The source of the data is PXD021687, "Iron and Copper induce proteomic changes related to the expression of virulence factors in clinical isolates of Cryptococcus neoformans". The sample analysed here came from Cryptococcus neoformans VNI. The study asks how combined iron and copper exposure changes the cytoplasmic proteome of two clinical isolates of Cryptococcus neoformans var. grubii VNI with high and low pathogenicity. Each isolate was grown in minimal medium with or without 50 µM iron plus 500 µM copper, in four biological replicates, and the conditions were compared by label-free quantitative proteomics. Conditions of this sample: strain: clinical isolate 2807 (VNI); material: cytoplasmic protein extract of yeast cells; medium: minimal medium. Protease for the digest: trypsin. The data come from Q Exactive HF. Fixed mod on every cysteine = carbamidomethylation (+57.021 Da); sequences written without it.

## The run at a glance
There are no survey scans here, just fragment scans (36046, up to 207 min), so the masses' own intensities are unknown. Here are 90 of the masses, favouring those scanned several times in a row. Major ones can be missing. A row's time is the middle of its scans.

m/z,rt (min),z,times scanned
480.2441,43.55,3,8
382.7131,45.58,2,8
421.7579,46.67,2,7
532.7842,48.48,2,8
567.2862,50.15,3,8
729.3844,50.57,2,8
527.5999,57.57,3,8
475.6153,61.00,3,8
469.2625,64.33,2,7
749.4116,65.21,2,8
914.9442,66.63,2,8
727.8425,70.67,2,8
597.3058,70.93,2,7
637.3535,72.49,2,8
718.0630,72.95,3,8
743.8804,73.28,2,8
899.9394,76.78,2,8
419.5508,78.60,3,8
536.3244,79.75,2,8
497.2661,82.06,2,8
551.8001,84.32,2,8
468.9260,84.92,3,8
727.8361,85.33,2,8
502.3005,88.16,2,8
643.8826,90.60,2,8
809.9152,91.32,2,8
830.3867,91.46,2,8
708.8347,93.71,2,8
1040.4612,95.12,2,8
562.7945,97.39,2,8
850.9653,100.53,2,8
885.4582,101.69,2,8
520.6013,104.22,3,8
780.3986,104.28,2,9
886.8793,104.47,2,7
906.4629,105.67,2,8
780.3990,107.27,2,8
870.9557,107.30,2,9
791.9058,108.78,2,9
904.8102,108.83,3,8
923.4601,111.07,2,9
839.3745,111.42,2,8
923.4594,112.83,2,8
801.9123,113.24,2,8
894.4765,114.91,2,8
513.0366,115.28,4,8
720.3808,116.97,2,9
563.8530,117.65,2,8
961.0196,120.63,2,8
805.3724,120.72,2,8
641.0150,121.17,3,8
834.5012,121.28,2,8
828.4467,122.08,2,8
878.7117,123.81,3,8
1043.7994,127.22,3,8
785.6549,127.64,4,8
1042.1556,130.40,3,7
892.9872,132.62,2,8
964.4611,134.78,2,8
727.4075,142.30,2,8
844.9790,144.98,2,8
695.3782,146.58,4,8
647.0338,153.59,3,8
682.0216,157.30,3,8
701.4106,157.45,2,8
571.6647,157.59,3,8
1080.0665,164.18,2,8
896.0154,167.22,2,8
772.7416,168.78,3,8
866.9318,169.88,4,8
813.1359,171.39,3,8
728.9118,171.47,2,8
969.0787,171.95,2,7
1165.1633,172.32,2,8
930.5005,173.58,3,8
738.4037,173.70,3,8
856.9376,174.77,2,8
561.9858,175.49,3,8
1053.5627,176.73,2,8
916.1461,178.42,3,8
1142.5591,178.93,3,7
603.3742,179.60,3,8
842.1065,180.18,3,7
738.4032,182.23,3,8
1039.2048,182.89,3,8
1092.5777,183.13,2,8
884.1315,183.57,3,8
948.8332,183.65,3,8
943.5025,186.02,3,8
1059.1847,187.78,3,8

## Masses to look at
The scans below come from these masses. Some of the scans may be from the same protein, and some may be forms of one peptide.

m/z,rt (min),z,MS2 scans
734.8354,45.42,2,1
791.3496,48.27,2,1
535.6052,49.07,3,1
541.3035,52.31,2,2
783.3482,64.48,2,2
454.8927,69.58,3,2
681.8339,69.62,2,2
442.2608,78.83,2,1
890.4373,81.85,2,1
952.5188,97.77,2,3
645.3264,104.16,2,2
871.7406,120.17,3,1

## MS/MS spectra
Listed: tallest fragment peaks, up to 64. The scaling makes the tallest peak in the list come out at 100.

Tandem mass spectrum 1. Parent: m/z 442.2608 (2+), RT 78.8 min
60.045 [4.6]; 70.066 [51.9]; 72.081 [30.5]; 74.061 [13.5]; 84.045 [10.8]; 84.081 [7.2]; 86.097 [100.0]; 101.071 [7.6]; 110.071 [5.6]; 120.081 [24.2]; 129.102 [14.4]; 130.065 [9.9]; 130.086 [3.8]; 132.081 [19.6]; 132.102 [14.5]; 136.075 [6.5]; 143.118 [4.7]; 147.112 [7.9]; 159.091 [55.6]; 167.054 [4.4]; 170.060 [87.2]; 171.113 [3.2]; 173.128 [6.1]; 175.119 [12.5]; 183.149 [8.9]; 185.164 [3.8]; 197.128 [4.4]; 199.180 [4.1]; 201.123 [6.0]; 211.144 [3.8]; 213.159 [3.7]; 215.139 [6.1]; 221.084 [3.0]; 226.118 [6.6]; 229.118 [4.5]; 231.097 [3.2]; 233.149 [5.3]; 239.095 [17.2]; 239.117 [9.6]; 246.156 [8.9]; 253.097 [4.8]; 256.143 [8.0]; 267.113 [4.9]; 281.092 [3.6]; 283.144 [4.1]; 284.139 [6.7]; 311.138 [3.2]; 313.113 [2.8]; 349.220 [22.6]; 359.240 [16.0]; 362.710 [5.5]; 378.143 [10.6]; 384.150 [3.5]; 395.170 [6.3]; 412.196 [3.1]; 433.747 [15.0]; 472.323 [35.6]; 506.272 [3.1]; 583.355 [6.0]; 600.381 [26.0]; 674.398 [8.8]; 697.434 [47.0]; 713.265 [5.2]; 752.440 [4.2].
Peptide call: WPQLLAR
Conf.: 99%
Annotation:
mz,ion
70.066,P immonium
84.045,Q-NH3 immonium
86.097,L/I immonium
101.071,Q immonium
159.091,W immonium
175.119,y1
226.118,int(PQ)
246.156,y2
256.143,a2
284.139,b2
349.220,y6(2+)
359.240,y3
395.170,b3-NH3
412.196,b3
433.747,precursor-NH3(2+)
472.323,y4
583.355,y5-NH3
600.381,y5
697.434,y6

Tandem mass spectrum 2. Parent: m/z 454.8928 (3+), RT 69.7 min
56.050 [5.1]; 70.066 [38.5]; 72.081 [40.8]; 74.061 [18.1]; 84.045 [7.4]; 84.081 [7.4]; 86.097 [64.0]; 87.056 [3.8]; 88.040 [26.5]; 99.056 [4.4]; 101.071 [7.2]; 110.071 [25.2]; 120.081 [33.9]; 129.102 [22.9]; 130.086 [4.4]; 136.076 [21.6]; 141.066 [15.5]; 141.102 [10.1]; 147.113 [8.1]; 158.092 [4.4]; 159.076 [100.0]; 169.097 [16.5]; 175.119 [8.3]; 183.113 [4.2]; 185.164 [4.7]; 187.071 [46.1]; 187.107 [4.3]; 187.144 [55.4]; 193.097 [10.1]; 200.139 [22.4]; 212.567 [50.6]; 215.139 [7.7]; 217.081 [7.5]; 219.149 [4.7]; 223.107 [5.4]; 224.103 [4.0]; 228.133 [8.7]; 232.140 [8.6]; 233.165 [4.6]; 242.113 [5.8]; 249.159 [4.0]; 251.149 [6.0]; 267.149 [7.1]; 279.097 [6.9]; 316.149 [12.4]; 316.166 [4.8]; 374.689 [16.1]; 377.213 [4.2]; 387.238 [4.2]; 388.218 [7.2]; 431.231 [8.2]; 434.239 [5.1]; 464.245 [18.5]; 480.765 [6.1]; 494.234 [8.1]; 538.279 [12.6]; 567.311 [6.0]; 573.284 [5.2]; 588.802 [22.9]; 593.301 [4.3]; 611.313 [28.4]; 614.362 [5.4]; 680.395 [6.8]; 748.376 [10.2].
Peptide call: DATDVLHFSTTR
Conf.: 99%
Annotation:
mz,ion
72.081,V immonium
74.061,T immonium
86.097,L/I immonium
88.040,a1
110.071,H immonium
120.081,F immonium
158.092,y1-NH3
159.076,a2
175.119,y1
187.071,b2
217.081,int(TD)
251.149,int(LH)
316.149,int(TDV)
374.689,y6(2+)
377.213,y3
431.231,y7(2+)
464.245,y4
480.765,y8(2+)
538.279,y9(2+)
588.802,y10(2+)
593.301,y5-H2O
611.313,y5
748.376,y6

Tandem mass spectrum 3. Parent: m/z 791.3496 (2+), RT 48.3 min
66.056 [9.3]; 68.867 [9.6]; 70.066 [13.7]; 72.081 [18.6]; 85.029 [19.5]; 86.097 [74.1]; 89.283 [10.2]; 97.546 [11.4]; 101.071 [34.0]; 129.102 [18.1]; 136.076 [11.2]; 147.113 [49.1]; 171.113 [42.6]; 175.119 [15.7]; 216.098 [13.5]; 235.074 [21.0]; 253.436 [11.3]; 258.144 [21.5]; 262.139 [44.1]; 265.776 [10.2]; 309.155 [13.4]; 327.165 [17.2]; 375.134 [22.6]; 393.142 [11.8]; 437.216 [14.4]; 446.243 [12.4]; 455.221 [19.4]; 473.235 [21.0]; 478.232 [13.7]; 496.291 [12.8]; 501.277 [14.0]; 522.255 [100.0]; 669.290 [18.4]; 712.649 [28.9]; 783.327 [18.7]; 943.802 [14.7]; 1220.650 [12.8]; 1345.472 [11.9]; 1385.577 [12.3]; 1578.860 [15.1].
Peptide call: LGSSQYYNM(ox)PYDK
Conf.: 99%
Annotation:
mz,ion
70.066,P immonium
86.097,L/I immonium
101.071,Q immonium
129.102,y1-H2O
136.076,Y immonium
147.113,y1
171.113,b2
216.098,int(SQ)
258.144,b3
262.139,y2
327.165,b4-H2O
455.221,b5-H2O
473.235,b5
522.255,y4
669.290,y5
783.327,y6

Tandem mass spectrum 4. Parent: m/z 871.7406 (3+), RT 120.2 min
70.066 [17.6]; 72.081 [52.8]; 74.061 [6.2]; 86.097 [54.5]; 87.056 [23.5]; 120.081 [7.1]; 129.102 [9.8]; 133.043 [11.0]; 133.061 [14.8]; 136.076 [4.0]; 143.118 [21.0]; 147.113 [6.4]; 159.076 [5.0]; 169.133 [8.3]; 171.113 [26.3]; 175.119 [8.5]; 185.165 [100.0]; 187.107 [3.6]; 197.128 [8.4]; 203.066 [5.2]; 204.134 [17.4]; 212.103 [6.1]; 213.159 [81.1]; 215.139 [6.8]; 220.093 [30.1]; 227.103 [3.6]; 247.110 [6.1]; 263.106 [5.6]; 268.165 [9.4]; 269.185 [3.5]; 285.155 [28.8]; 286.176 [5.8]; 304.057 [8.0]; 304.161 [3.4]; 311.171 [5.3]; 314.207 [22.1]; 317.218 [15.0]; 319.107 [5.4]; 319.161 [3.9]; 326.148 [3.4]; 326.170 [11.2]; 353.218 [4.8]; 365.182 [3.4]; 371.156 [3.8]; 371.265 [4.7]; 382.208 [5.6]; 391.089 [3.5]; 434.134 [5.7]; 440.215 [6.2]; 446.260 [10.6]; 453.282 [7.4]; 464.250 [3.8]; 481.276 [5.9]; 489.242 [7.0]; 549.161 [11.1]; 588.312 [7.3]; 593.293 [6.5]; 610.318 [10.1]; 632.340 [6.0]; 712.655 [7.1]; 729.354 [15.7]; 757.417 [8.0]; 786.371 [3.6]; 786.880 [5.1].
Peptide call: VLTGCDDPWNALDHFDPTAEALR
Conf.: 60%
Other possibilities: something else (confidence 40%)
Annotation:
mz,ion
70.066,P immonium
72.081,V immonium
74.061,T immonium
86.097,L/I immonium
87.056,N immonium
120.081,F immonium
133.043,C(cam) immonium
159.076,int(TG)
175.119,y1
185.165,a2
197.128,int(LT-H2O)
213.159,b2
215.139,int(LT)
314.207,b3
319.107,int(TGC)
353.218,b4-H2O
391.089,int(CDD)
434.134,int(TGCD)
757.417,y7
Probably mixed in: GINPVEGWDAAWELGK/2 at m/z 871.43, with y1 147.113, b2 171.113, y2 204.134, b3 285.155, y3 317.218, b4 382.208, y4 446.260, b5 481.276, b6 610.318, y5 632.340

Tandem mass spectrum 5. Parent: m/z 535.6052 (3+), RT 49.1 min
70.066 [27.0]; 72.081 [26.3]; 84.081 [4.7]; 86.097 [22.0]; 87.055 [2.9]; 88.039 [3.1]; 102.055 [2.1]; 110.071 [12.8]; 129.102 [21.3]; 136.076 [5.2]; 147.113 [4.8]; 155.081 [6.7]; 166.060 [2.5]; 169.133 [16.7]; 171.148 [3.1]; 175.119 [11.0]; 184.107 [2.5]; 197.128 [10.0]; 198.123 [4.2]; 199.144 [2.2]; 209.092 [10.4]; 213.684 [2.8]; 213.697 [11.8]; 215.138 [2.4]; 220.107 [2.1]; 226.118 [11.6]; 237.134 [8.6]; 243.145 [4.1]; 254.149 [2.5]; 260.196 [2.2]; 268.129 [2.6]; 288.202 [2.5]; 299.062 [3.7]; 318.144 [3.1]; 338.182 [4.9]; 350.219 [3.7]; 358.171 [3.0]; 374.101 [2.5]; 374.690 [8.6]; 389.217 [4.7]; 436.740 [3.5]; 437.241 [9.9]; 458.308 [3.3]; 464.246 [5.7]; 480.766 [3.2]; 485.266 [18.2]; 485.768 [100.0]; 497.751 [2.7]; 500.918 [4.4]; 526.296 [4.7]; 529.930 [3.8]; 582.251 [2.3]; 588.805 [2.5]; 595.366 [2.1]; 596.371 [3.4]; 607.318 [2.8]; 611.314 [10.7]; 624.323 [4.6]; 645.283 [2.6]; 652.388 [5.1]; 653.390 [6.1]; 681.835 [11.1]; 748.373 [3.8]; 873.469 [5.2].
Against scan 2, the neutral mass is about 242.14 Da heavier. Shared peaks include scan 2's y1, y4, y5, y6, y6(2+), y8(2+) and y10(2+).
Peptide call: NKDATDVLHFSTTR
Conf.: 99%
Annotation:
mz,ion
72.081,V immonium
84.081,K-NH3 immonium
86.097,L/I immonium
87.055,a1
88.039,D immonium
110.071,H immonium
175.119,y1
226.118,b2-NH3
243.145,b2
350.219,int(VLH)
358.171,b3
374.690,y6(2+)
464.246,y4
480.766,y8(2+)
497.751,b9(2+)
529.930,precursor-NH3(3+)
588.805,y10(2+)
611.314,y5
624.323,y11(2+)
645.283,b6
681.835,y12(2+)
748.373,y6

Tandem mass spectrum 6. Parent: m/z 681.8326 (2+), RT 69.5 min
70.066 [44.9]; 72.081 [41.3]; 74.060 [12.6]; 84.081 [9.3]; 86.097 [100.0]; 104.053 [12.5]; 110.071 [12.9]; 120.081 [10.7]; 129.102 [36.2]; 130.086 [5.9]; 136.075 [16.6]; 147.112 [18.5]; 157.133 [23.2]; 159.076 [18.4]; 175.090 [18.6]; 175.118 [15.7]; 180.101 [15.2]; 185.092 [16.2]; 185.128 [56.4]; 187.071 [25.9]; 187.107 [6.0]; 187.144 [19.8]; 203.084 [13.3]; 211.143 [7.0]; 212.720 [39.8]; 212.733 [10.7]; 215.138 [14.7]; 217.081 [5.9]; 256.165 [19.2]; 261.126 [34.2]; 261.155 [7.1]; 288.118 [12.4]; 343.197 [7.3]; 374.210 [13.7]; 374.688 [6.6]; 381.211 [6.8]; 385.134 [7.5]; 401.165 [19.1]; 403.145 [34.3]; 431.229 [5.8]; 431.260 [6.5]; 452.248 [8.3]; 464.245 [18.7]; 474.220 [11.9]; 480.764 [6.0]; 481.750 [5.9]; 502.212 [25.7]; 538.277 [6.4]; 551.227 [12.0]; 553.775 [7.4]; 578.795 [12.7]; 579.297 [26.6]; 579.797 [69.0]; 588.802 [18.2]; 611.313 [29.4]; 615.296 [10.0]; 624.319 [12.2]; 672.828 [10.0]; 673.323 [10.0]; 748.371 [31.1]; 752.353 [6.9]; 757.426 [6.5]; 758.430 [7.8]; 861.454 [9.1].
Same neutral mass as scan 2, at another charge and at about the same time. The peaks in common include that scan's y4, y5, y6, y6(2+), y7(2+), y8(2+), y9(2+) and y10(2+).
Peptide call: DATDVLHFSTTR
Conf.: 90%
Annotation:
mz,ion
72.081,V immonium
74.060,T immonium
86.097,L/I immonium
110.071,H immonium
120.081,F immonium
159.076,a2
175.118,y1
187.071,b2
217.081,int(TD)
288.118,b3
374.688,y6(2+)
385.134,b4-H2O
403.145,b4
431.229,y7(2+)
464.245,y4
474.220,a5
480.764,y8(2+)
502.212,b5
538.277,y9(2+)
579.797,y10-H2O(2+)
588.802,y10(2+)
611.313,y5
615.296,b6
624.319,y11(2+)
672.828,precursor-H2O(2+)
673.323,precursor-NH3(2+)
748.371,y6
752.353,b7
861.454,y7

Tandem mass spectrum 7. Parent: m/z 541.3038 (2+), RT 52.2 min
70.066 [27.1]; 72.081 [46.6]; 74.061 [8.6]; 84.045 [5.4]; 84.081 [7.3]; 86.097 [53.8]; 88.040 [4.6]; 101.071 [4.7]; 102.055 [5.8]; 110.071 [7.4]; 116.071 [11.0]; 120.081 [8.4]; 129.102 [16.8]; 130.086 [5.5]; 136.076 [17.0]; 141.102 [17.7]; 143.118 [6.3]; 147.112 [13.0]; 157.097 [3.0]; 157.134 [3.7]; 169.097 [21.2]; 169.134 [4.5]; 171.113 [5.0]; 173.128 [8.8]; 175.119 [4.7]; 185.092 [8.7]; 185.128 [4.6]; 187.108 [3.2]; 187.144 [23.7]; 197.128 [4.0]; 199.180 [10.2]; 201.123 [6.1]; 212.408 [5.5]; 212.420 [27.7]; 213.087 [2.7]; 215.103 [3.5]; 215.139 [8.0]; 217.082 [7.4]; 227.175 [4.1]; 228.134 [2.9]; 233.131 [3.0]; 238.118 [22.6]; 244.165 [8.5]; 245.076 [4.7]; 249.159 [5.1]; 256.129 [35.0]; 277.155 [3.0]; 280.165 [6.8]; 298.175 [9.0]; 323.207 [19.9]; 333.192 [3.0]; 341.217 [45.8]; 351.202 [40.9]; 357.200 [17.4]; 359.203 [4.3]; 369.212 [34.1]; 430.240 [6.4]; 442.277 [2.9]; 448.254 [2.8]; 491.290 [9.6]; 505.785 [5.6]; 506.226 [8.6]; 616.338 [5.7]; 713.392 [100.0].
Peptide call: APSIPSVAPSR
Conf.: 99%
Annotation:
mz,ion
70.066,P immonium
72.081,V immonium
86.097,L/I immonium
141.102,a2
143.118,int(VA-CO)
157.097,int(PS-CO)
169.097,b2
171.113,int(VA)
173.128,int(SI-CO)
175.119,y1
185.092,int(PS)
187.108,int(SV)
201.123,int(SI)
228.134,a3
238.118,b3-H2O
256.129,b3
280.165,int(PSI-H2O)
298.175,int(PSI)
341.217,a4
351.202,b4-H2O
357.200,y7(2+)
359.203,y3
369.212,b4
430.240,y4
448.254,b5-H2O
505.785,y10(2+)
616.338,y6
713.392,y7

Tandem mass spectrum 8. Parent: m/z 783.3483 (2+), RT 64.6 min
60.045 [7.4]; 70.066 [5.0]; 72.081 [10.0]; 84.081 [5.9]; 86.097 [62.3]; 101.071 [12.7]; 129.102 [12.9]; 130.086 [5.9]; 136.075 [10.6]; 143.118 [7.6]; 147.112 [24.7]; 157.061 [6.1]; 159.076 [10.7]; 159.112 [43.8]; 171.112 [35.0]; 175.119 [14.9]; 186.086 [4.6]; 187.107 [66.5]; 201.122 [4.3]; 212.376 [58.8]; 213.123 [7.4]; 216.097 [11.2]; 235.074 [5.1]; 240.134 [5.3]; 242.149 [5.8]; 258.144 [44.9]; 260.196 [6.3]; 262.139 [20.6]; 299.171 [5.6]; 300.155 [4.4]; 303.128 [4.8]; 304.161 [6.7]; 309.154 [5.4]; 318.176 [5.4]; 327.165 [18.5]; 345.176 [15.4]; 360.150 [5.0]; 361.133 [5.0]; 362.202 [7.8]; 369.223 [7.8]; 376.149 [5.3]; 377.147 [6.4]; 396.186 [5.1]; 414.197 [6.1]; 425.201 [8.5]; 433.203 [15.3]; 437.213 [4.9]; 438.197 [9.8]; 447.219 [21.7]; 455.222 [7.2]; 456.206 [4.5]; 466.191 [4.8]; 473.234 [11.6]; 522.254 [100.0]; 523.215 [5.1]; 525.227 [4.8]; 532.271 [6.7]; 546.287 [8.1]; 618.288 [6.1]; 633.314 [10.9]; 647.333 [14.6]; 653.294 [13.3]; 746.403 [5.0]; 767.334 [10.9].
Compared with scan 3, the neutral mass is about 16.00 Da lighter. The peaks in common include scan 3's b2, b3, b5, y1, y2 and y4. Moved by the same mass: that scan's y5 to 653.294, y6 to 767.334.
Peptide call: LGSSQYYNMPYDK
Conf.: 99%
Annotation:
mz,ion
60.045,S immonium
70.066,P immonium
84.081,K-NH3 immonium
86.097,L/I immonium
101.071,Q immonium
129.102,y1-H2O
130.086,y1-NH3
136.075,Y immonium
143.118,a2
147.112,y1
171.112,b2
216.097,int(SQ)
240.134,b3-H2O
258.144,b3
262.139,y2
303.128,int(SSQ)
327.165,b4-H2O
345.176,b4
360.150,int(GSSQ)
376.149,int(PYD)
425.201,y3
455.222,b5-H2O
456.206,b5-NH3
466.191,int(SSQY)
473.234,b5
522.254,y4
618.288,b6-H2O
653.294,y5
767.334,y6

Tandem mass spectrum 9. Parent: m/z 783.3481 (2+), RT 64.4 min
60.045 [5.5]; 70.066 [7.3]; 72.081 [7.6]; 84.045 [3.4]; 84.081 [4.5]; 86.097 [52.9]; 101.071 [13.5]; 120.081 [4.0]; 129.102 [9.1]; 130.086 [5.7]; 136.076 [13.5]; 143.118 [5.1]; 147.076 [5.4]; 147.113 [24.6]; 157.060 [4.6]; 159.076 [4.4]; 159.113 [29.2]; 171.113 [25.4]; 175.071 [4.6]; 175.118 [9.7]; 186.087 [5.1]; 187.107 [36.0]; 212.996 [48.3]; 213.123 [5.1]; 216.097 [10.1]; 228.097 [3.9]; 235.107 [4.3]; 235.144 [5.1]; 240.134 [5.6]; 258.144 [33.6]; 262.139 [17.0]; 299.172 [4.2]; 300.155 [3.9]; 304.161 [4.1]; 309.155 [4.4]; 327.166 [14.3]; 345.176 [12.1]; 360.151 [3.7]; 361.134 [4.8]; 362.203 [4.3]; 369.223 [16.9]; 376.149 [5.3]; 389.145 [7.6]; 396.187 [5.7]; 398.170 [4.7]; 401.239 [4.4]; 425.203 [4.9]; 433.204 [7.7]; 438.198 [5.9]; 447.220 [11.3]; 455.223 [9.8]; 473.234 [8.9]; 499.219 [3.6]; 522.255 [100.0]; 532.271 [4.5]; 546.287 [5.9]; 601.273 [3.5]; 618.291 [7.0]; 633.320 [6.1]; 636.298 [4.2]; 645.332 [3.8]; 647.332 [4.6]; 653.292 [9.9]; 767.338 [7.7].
Same precursor as scan 8 and at about the same time. Shared peaks include that scan's b4, b5, y1, y2, y3, y4, y5 and y6.
Peptide call: LGSSQYYNMPYDK
Conf.: 99%
Annotation:
mz,ion
60.045,S immonium
70.066,P immonium
84.045,Q-NH3 immonium
84.081,K-NH3 immonium
86.097,L/I immonium
101.071,Q immonium
129.102,y1-H2O
130.086,y1-NH3
136.076,Y immonium
143.118,a2
147.076,int(SS-CO)
147.113,y1
157.060,int(SS-H2O)
171.113,b2
175.071,int(SS)
216.097,int(SQ)
240.134,b3-H2O
258.144,b3
262.139,y2
327.166,b4-H2O
345.176,b4
360.151,int(GSSQ)
376.149,int(PYD)
425.203,y3
455.223,b5-H2O
473.234,b5
522.255,y4
618.291,b6-H2O
636.298,b6
653.292,y5
767.338,y6

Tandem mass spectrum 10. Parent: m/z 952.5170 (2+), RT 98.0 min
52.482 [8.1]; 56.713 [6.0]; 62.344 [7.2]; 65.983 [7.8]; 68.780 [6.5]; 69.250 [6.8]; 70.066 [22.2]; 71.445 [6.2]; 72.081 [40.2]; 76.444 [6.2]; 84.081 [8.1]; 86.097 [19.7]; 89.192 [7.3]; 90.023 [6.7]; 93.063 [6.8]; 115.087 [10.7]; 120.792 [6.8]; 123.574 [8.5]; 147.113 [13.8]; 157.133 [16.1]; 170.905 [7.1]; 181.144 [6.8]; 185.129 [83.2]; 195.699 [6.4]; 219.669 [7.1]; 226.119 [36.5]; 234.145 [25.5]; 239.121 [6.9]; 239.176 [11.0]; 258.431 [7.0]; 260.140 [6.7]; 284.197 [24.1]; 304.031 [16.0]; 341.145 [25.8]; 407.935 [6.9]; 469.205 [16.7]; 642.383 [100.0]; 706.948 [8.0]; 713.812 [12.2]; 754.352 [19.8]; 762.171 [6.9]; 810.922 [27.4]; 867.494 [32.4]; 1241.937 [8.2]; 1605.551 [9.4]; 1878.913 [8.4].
Peptide call: ALVPQDQWVPQPPTISK
Conf.: 90%
Annotation:
mz,ion
70.066,P immonium
72.081,V immonium
84.081,K-NH3 immonium
86.097,L/I immonium
147.113,y1
157.133,a2
185.129,b2
226.119,int(PQ)
234.145,y2
284.197,b3
341.145,int(PQD)
469.205,int(PQDQ)
642.383,y6
754.352,int(PQDQWV)
810.922,y14(2+)
867.494,y8

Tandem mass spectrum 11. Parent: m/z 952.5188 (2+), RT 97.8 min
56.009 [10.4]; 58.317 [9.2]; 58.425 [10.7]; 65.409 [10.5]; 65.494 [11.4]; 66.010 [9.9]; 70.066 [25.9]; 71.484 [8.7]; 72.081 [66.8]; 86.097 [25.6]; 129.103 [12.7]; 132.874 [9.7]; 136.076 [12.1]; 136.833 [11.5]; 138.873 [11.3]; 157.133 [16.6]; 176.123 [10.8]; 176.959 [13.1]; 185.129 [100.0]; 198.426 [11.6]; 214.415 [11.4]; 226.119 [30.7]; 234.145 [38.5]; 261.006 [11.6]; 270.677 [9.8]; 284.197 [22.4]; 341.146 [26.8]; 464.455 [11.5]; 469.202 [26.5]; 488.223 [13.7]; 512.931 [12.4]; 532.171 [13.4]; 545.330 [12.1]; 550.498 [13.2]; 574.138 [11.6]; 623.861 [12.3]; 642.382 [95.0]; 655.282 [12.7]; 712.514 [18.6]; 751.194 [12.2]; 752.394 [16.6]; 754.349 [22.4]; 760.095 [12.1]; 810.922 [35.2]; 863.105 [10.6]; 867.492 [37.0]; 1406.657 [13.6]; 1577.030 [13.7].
The same precursor as scan 10 and at about the same time. Recurring here: that scan's b2, b3, y2, y6, y8 and y14(2+).
Peptide call: ALVPQDQWVPQPPTISK
Conf.: 90%
Annotation:
mz,ion
70.066,P immonium
72.081,V immonium
86.097,L/I immonium
129.103,y1-H2O
157.133,a2
185.129,b2
226.119,int(PQ)
234.145,y2
284.197,b3
341.146,int(PQD)
469.202,int(PQDQ)
545.330,y5
642.382,y6
655.282,int(PQDQW)
752.394,b7
754.349,int(PQDQWV)
810.922,y14(2+)
867.492,y8

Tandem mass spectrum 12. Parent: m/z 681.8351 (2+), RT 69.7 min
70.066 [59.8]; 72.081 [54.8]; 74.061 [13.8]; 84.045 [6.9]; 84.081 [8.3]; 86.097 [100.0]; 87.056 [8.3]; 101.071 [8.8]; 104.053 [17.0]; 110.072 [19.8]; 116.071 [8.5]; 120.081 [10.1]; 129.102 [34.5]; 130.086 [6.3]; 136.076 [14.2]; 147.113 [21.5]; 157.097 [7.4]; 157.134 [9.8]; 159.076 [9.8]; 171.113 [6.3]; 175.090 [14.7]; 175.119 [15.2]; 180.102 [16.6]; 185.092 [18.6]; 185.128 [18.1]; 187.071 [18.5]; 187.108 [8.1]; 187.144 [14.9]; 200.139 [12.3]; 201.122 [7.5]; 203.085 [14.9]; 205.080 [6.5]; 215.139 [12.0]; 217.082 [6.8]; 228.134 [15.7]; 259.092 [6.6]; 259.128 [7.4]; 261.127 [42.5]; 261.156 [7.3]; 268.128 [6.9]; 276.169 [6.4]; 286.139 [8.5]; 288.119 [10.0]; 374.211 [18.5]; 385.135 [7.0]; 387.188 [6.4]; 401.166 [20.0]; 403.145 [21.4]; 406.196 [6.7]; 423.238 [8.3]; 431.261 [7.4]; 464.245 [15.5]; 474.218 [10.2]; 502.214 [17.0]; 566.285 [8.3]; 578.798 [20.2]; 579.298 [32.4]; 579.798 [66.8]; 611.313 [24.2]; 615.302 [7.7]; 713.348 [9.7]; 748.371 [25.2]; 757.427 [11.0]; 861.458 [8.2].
The same neutral mass as scan 2, at another charge and at about the same time. Recurring here: scan 2's b2, y1, y4, y5 and y6.
Peptide call: DATDVLHFSTTR
Conf.: 99%
Annotation:
mz,ion
72.081,V immonium
74.061,T immonium
86.097,L/I immonium
110.072,H immonium
120.081,F immonium
159.076,a2
175.119,y1
187.071,b2
217.082,int(TD)
276.169,y2
288.119,b3
385.135,b4-H2O
387.188,int(ATDV)
403.145,b4
464.245,y4
474.218,a5
502.214,b5
579.798,y10-H2O(2+)
611.313,y5
615.302,b6
748.371,y6
861.458,y7

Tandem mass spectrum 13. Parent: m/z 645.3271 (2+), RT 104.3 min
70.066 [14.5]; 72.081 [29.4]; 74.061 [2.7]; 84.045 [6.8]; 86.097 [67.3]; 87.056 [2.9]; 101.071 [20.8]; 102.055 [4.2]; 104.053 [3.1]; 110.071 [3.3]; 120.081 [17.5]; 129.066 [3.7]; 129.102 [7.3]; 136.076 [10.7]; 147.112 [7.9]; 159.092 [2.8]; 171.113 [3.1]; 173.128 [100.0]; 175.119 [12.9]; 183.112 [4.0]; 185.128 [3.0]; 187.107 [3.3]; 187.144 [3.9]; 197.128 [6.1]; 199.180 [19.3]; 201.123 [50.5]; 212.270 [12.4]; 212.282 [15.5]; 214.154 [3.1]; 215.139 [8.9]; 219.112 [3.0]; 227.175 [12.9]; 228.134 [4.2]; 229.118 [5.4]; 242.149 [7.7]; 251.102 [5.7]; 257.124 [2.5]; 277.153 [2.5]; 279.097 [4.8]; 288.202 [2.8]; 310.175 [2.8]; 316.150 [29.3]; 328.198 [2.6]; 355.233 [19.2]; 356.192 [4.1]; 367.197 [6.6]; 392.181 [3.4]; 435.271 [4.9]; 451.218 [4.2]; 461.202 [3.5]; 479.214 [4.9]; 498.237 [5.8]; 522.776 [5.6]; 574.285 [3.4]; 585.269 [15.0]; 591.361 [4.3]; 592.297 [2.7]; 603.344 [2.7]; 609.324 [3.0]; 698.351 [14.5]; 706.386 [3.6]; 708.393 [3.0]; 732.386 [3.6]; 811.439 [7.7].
Peptide call: SLDYLLSMGYK
Conf.: 99%
Annotation:
mz,ion
86.097,L/I immonium
104.053,M immonium
129.102,y1-H2O
136.076,Y immonium
147.112,y1
173.128,a2
183.112,b2-H2O
199.180,int(LL-CO)
201.123,b2
227.175,int(LL)
229.118,int(LD)
251.102,int(DY-CO)
277.153,int(YL)
279.097,int(DY)
310.175,y2
316.150,b3
367.197,y3
392.181,int(LDY)
451.218,a4
461.202,b4-H2O
479.214,b4
498.237,y4
574.285,b5-H2O
585.269,y5
592.297,b5
698.351,y6
811.439,y7

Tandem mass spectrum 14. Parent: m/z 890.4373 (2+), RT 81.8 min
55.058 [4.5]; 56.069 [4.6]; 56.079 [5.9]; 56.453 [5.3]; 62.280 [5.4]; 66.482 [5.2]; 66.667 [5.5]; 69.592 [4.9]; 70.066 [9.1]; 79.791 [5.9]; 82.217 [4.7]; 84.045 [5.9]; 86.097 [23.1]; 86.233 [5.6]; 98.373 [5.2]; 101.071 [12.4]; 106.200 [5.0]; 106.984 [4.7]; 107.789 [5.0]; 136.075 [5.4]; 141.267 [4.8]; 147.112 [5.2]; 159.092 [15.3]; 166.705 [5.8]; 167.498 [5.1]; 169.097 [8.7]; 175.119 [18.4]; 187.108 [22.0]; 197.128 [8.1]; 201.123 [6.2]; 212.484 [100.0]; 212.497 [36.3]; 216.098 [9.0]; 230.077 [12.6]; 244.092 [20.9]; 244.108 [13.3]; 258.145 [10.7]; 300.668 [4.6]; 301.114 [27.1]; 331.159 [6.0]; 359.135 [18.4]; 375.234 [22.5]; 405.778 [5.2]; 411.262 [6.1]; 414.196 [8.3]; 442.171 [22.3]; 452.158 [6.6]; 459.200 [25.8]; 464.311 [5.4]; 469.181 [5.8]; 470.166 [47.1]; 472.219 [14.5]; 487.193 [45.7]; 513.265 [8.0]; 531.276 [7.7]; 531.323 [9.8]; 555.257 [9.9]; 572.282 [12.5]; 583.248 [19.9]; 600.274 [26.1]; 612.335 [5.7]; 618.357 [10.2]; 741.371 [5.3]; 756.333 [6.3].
Peptide call: QDGWISSPYQSGVTVR
Conf.: 99%
Annotation:
mz,ion
70.066,P immonium
84.045,Q-NH3 immonium
86.097,L/I immonium
101.071,a1
136.075,Y immonium
159.092,W immonium
175.119,y1
201.123,int(IS)
216.098,a2
244.092,b2
244.108,int(GW)
258.145,int(GVT)
301.114,b3
359.135,int(DGW)
375.234,y3
459.200,a4
469.181,b4-H2O
470.166,b4-NH3
472.219,int(DGWI)
487.193,b4
531.323,y5
572.282,a5
583.248,b5-NH3
600.274,b5
618.357,y6
756.333,b7-H2O

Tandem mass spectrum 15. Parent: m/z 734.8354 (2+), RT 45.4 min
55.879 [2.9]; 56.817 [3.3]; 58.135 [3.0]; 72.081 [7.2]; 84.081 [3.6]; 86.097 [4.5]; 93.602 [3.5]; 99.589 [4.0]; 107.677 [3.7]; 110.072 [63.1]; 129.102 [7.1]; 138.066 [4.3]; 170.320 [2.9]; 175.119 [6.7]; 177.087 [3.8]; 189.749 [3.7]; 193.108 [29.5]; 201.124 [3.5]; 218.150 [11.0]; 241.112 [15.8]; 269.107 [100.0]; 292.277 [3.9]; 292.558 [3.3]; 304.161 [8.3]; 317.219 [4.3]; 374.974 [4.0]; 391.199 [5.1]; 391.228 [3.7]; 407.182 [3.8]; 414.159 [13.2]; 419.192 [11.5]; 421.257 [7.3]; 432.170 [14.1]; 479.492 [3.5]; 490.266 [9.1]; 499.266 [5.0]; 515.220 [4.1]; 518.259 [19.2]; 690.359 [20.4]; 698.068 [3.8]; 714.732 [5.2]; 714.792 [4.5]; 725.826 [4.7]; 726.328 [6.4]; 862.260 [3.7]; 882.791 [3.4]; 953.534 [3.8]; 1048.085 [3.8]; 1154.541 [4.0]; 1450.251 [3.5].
Peptide call: HMYGTTNQDVFR
Conf.: 90%
Annotation:
mz,ion
72.081,V immonium
110.072,H immonium
175.119,y1
241.112,a2
269.107,b2
414.159,b3-H2O
421.257,y3
432.170,b3
725.826,precursor-H2O(2+)
726.328,precursor-NH3(2+)

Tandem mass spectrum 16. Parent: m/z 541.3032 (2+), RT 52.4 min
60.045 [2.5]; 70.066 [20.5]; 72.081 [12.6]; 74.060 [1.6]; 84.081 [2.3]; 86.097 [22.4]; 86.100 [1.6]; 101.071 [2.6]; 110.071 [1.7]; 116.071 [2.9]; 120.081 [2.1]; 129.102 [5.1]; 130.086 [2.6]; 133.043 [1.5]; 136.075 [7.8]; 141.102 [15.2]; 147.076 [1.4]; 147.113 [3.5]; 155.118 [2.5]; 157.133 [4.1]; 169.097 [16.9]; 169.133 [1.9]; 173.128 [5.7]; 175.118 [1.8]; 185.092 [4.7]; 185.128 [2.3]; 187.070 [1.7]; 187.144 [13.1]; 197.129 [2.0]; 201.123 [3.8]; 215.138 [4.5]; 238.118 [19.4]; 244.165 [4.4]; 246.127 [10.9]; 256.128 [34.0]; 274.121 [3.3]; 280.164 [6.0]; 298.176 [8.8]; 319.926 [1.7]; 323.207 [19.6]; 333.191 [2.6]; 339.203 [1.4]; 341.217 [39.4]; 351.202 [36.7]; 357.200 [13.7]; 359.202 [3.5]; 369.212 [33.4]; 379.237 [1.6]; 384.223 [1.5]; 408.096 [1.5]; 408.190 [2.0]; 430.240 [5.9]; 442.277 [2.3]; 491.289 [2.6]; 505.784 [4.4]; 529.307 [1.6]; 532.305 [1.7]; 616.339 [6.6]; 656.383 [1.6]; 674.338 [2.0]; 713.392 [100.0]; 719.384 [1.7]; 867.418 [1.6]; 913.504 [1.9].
The same precursor as scan 7 and at about the same time. The peaks in common include that scan's b4, y1, y3, y4, y6, y7, y7(2+) and y10(2+).
Peptide call: APSIPSVAPSR
Conf.: 99%
Annotation:
mz,ion
60.045,S immonium
70.066,P immonium
72.081,V immonium
86.097,L/I immonium
141.102,a2
169.097,b2
173.128,int(SI-CO)
175.118,y1
185.092,int(PS)
201.123,int(SI)
238.118,b3-H2O
256.128,b3
280.164,int(PSI-H2O)
298.176,int(PSI)
341.217,a4
351.202,b4-H2O
357.200,y7(2+)
359.202,y3
369.212,b4
430.240,y4
505.784,y10(2+)
529.307,y5
616.339,y6
713.392,y7
913.504,y9

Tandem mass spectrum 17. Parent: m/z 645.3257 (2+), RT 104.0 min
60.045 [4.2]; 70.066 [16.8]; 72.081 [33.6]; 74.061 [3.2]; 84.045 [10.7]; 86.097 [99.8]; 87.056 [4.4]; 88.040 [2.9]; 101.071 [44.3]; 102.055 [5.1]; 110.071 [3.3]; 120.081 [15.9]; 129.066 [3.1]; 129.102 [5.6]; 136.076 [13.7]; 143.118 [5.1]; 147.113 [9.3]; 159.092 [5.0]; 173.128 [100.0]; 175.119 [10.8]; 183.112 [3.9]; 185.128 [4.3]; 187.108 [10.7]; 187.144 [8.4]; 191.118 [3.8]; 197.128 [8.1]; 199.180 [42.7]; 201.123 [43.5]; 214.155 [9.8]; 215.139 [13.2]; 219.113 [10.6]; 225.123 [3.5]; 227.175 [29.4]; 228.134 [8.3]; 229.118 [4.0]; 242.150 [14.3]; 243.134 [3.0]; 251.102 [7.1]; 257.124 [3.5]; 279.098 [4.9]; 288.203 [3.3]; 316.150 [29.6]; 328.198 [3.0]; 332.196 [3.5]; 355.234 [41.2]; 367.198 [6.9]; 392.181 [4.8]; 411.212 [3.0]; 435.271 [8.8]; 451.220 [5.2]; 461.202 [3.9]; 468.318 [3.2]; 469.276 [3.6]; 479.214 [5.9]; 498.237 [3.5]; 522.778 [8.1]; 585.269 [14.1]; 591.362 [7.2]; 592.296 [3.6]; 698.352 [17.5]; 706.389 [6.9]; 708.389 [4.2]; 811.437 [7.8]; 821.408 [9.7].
Same precursor as scan 13 and at about the same time. The peaks in common include scan 13's b4, b5, y1, y3, y4, y5, y6 and y7.
Peptide call: SLDYLLSMGYK
Conf.: 99%
Annotation:
mz,ion
60.045,a1
86.097,L/I immonium
88.040,D immonium
129.102,y1-H2O
136.076,Y immonium
147.113,y1
173.128,a2
183.112,b2-H2O
199.180,int(LL-CO)
201.123,b2
227.175,int(LL)
229.118,int(LD)
251.102,int(DY-CO)
279.098,int(DY)
316.150,b3
367.198,y3
392.181,int(LDY)
451.220,a4
461.202,b4-H2O
479.214,b4
498.237,y4
585.269,y5
592.296,b5
698.352,y6
811.437,y7

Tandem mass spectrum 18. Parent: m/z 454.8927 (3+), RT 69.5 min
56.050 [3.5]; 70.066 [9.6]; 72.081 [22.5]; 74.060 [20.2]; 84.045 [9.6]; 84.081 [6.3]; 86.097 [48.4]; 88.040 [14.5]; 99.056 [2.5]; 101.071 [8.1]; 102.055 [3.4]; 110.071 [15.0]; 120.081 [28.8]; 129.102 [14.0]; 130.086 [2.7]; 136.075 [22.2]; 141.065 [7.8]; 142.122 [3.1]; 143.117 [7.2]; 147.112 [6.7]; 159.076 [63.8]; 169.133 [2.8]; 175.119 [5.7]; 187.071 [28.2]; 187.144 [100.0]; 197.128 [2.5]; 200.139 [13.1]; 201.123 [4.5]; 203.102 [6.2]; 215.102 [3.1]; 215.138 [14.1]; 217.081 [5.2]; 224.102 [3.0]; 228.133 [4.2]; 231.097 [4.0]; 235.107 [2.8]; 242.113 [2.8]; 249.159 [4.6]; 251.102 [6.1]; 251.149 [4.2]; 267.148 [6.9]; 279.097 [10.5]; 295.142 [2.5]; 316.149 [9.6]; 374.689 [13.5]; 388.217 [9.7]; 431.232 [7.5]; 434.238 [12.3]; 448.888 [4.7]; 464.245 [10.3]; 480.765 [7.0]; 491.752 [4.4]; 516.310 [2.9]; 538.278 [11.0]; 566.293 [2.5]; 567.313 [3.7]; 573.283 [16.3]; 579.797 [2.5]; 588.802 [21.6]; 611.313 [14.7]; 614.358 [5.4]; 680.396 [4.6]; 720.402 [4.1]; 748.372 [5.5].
The same precursor as scan 2 and at about the same time. Shared peaks include scan 2's y4, y5, y6, y6(2+), y7(2+), y8(2+), y9(2+) and y10(2+).
Peptide call: DATDVLHFSTTR
Conf.: 99%
Annotation:
mz,ion
72.081,V immonium
74.060,T immonium
86.097,L/I immonium
88.040,a1
110.071,H immonium
120.081,F immonium
159.076,a2
175.119,y1
187.071,b2
203.102,int(TT)
215.102,int(DV)
217.081,int(TD)
235.107,int(FS)
251.149,int(LH)
316.149,int(TDV)
374.689,y6(2+)
431.232,y7(2+)
448.888,precursor-H2O(3+)
464.245,y4
480.765,y8(2+)
538.278,y9(2+)
579.797,y10-H2O(2+)
588.802,y10(2+)
611.313,y5
748.372,y6

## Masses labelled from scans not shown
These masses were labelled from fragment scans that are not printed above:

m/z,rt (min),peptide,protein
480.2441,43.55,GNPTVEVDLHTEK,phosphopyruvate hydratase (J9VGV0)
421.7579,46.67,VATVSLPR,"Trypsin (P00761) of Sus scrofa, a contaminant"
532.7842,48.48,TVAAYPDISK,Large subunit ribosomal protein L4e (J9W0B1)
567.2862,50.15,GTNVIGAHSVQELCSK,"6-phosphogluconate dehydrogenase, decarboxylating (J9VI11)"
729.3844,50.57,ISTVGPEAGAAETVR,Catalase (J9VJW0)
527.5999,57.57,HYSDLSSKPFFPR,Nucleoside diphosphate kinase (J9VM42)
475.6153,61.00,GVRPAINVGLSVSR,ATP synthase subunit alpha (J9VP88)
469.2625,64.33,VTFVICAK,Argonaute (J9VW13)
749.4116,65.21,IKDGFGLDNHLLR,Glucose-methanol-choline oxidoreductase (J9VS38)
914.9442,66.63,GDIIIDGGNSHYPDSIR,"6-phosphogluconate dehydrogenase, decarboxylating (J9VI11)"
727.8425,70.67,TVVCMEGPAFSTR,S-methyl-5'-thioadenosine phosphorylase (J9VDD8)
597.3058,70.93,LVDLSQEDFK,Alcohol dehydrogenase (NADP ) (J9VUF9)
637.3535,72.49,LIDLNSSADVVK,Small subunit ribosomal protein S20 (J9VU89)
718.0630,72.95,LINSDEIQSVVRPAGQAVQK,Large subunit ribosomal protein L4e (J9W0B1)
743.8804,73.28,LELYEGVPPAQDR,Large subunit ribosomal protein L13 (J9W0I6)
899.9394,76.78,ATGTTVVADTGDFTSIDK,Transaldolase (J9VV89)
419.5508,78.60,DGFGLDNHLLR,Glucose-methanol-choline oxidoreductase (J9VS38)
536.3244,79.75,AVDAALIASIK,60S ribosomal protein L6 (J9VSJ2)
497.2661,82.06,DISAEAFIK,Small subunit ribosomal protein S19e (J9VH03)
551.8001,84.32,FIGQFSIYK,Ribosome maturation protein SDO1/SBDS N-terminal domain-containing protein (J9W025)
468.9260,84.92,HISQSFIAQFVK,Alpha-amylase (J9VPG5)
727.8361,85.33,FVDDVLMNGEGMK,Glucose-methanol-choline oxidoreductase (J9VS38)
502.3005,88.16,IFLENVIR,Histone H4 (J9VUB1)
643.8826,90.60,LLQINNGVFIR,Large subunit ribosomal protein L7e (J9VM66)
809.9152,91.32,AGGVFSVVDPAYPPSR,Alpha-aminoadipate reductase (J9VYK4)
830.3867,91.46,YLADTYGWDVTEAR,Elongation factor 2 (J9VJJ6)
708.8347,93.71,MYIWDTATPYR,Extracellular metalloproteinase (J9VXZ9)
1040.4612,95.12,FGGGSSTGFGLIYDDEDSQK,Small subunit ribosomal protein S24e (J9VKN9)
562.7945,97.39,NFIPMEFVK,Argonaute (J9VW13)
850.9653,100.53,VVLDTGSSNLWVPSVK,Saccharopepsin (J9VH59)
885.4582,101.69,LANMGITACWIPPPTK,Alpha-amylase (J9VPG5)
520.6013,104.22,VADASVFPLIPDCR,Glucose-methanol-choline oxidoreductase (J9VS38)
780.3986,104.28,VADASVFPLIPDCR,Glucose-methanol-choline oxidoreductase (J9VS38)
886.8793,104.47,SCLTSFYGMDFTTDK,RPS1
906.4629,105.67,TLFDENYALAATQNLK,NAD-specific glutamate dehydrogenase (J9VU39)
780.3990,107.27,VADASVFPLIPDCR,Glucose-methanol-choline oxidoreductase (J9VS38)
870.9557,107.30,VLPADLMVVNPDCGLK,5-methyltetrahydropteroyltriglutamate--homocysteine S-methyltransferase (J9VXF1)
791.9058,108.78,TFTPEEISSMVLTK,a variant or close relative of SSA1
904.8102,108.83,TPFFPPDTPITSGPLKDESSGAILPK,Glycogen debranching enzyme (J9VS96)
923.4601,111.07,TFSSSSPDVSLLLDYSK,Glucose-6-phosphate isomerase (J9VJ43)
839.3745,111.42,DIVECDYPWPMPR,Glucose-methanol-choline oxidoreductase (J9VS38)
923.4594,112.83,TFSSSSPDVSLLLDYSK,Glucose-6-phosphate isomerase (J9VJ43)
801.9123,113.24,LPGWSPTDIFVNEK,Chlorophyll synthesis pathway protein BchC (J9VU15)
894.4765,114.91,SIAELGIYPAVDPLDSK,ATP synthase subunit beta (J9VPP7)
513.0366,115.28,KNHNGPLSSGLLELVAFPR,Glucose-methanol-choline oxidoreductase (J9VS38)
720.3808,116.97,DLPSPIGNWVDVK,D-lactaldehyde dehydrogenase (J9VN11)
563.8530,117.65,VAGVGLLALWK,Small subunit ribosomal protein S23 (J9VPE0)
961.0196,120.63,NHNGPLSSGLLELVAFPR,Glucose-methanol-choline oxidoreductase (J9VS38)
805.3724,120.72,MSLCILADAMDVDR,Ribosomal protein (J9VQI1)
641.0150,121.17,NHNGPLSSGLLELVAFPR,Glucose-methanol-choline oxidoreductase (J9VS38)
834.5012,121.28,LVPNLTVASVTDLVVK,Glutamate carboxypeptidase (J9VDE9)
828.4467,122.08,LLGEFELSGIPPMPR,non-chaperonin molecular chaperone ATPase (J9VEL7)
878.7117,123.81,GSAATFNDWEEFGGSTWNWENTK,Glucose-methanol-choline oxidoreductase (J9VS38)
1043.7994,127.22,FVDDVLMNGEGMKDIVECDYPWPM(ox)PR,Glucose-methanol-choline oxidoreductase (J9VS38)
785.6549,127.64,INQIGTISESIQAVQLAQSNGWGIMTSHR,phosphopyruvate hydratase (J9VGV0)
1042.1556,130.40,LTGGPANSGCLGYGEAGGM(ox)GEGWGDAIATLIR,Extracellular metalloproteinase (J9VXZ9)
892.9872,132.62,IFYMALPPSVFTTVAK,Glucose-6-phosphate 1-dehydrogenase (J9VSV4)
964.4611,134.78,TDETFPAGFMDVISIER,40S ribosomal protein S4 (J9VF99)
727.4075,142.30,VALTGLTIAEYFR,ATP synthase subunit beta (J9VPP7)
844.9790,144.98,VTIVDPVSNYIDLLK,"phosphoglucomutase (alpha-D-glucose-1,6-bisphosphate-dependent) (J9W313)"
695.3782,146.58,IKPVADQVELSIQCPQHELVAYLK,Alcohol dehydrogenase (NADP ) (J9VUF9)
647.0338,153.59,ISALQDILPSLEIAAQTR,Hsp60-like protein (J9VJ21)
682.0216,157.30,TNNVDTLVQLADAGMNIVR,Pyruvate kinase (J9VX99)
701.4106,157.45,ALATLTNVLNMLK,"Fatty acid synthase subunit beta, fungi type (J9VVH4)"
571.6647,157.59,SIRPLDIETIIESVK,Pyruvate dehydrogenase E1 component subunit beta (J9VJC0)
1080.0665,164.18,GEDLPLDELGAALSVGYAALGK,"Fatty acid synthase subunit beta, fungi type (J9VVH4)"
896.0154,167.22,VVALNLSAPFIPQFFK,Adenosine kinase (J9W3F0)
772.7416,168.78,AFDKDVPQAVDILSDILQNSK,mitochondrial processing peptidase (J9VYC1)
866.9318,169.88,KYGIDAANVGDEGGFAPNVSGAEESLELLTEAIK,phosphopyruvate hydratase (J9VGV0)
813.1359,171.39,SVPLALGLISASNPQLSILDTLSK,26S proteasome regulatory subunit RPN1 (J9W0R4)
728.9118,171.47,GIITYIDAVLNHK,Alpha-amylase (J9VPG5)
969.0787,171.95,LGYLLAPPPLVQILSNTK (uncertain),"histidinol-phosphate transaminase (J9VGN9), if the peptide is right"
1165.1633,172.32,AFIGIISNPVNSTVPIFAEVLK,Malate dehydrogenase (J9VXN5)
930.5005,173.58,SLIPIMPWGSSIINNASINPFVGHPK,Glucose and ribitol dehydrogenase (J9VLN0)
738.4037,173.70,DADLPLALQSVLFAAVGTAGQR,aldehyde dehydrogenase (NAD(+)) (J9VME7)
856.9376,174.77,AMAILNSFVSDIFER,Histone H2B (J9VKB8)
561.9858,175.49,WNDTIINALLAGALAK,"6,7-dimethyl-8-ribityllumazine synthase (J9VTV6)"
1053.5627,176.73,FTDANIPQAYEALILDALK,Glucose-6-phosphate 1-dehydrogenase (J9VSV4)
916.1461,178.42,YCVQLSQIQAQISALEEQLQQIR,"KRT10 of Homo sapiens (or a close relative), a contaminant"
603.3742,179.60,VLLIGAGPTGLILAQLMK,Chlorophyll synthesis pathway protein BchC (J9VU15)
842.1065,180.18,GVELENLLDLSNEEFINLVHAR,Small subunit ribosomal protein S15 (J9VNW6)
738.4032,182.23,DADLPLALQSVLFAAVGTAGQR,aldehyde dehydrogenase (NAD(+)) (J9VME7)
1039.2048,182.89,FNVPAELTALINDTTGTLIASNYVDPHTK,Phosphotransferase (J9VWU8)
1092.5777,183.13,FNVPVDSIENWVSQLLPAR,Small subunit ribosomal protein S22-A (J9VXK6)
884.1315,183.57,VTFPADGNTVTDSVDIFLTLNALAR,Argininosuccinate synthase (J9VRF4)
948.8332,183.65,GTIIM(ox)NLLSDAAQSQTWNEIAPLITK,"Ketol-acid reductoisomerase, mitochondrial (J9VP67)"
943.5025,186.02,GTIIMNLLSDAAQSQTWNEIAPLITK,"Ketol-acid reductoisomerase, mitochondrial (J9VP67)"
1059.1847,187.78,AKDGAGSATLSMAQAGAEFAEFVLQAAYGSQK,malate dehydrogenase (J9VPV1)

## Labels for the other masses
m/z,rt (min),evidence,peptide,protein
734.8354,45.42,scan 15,HMYGTTNQDVFR,"alpha-1,3-glucan synthase (J9VXA5)"
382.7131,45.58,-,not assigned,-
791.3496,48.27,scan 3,LGSSQYYNM(ox)PYDK,"alpha-1,3-glucan synthase (J9VXA5)"
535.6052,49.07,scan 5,NKDATDVLHFSTTR,"alpha-1,3-glucan synthase (J9VXA5)"
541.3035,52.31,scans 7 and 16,APSIPSVAPSR,"alpha-1,3-glucan synthase (J9VXA5)"
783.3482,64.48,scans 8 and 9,LGSSQYYNMPYDK,"alpha-1,3-glucan synthase (J9VXA5)"
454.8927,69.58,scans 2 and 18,DATDVLHFSTTR,"alpha-1,3-glucan synthase (J9VXA5)"
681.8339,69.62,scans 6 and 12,DATDVLHFSTTR,"alpha-1,3-glucan synthase (J9VXA5)"
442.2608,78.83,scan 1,WPQLLAR,"alpha-1,3-glucan synthase (J9VXA5)"
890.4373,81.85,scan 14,QDGWISSPYQSGVTVR,"alpha-1,3-glucan synthase (J9VXA5)"
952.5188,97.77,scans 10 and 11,ALVPQDQWVPQPPTISK,"alpha-1,3-glucan synthase (J9VXA5)"
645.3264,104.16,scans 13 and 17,SLDYLLSMGYK,"alpha-1,3-glucan synthase (J9VXA5)"
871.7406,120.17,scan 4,VLTGCDDPWNALDHFDPTAEALR (uncertain),"alpha-1,3-glucan synthase (J9VXA5), if the peptide is right"
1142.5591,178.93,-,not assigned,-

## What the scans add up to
- Scans 1, 2, 3, 5, 6, 7, 8, 9, 10, 11, 12, 13, 14, 15, 16, 17 and 18: 9 peptides of alpha-1,3-glucan synthase (CNAG_03120, J9VXA5). These scans cover residues 44-57, 120-130, 465-476, 543-555, 669-684, 726-742, 808-818 and 965-971 of its 2439 residues. Scan 4 may belong here too.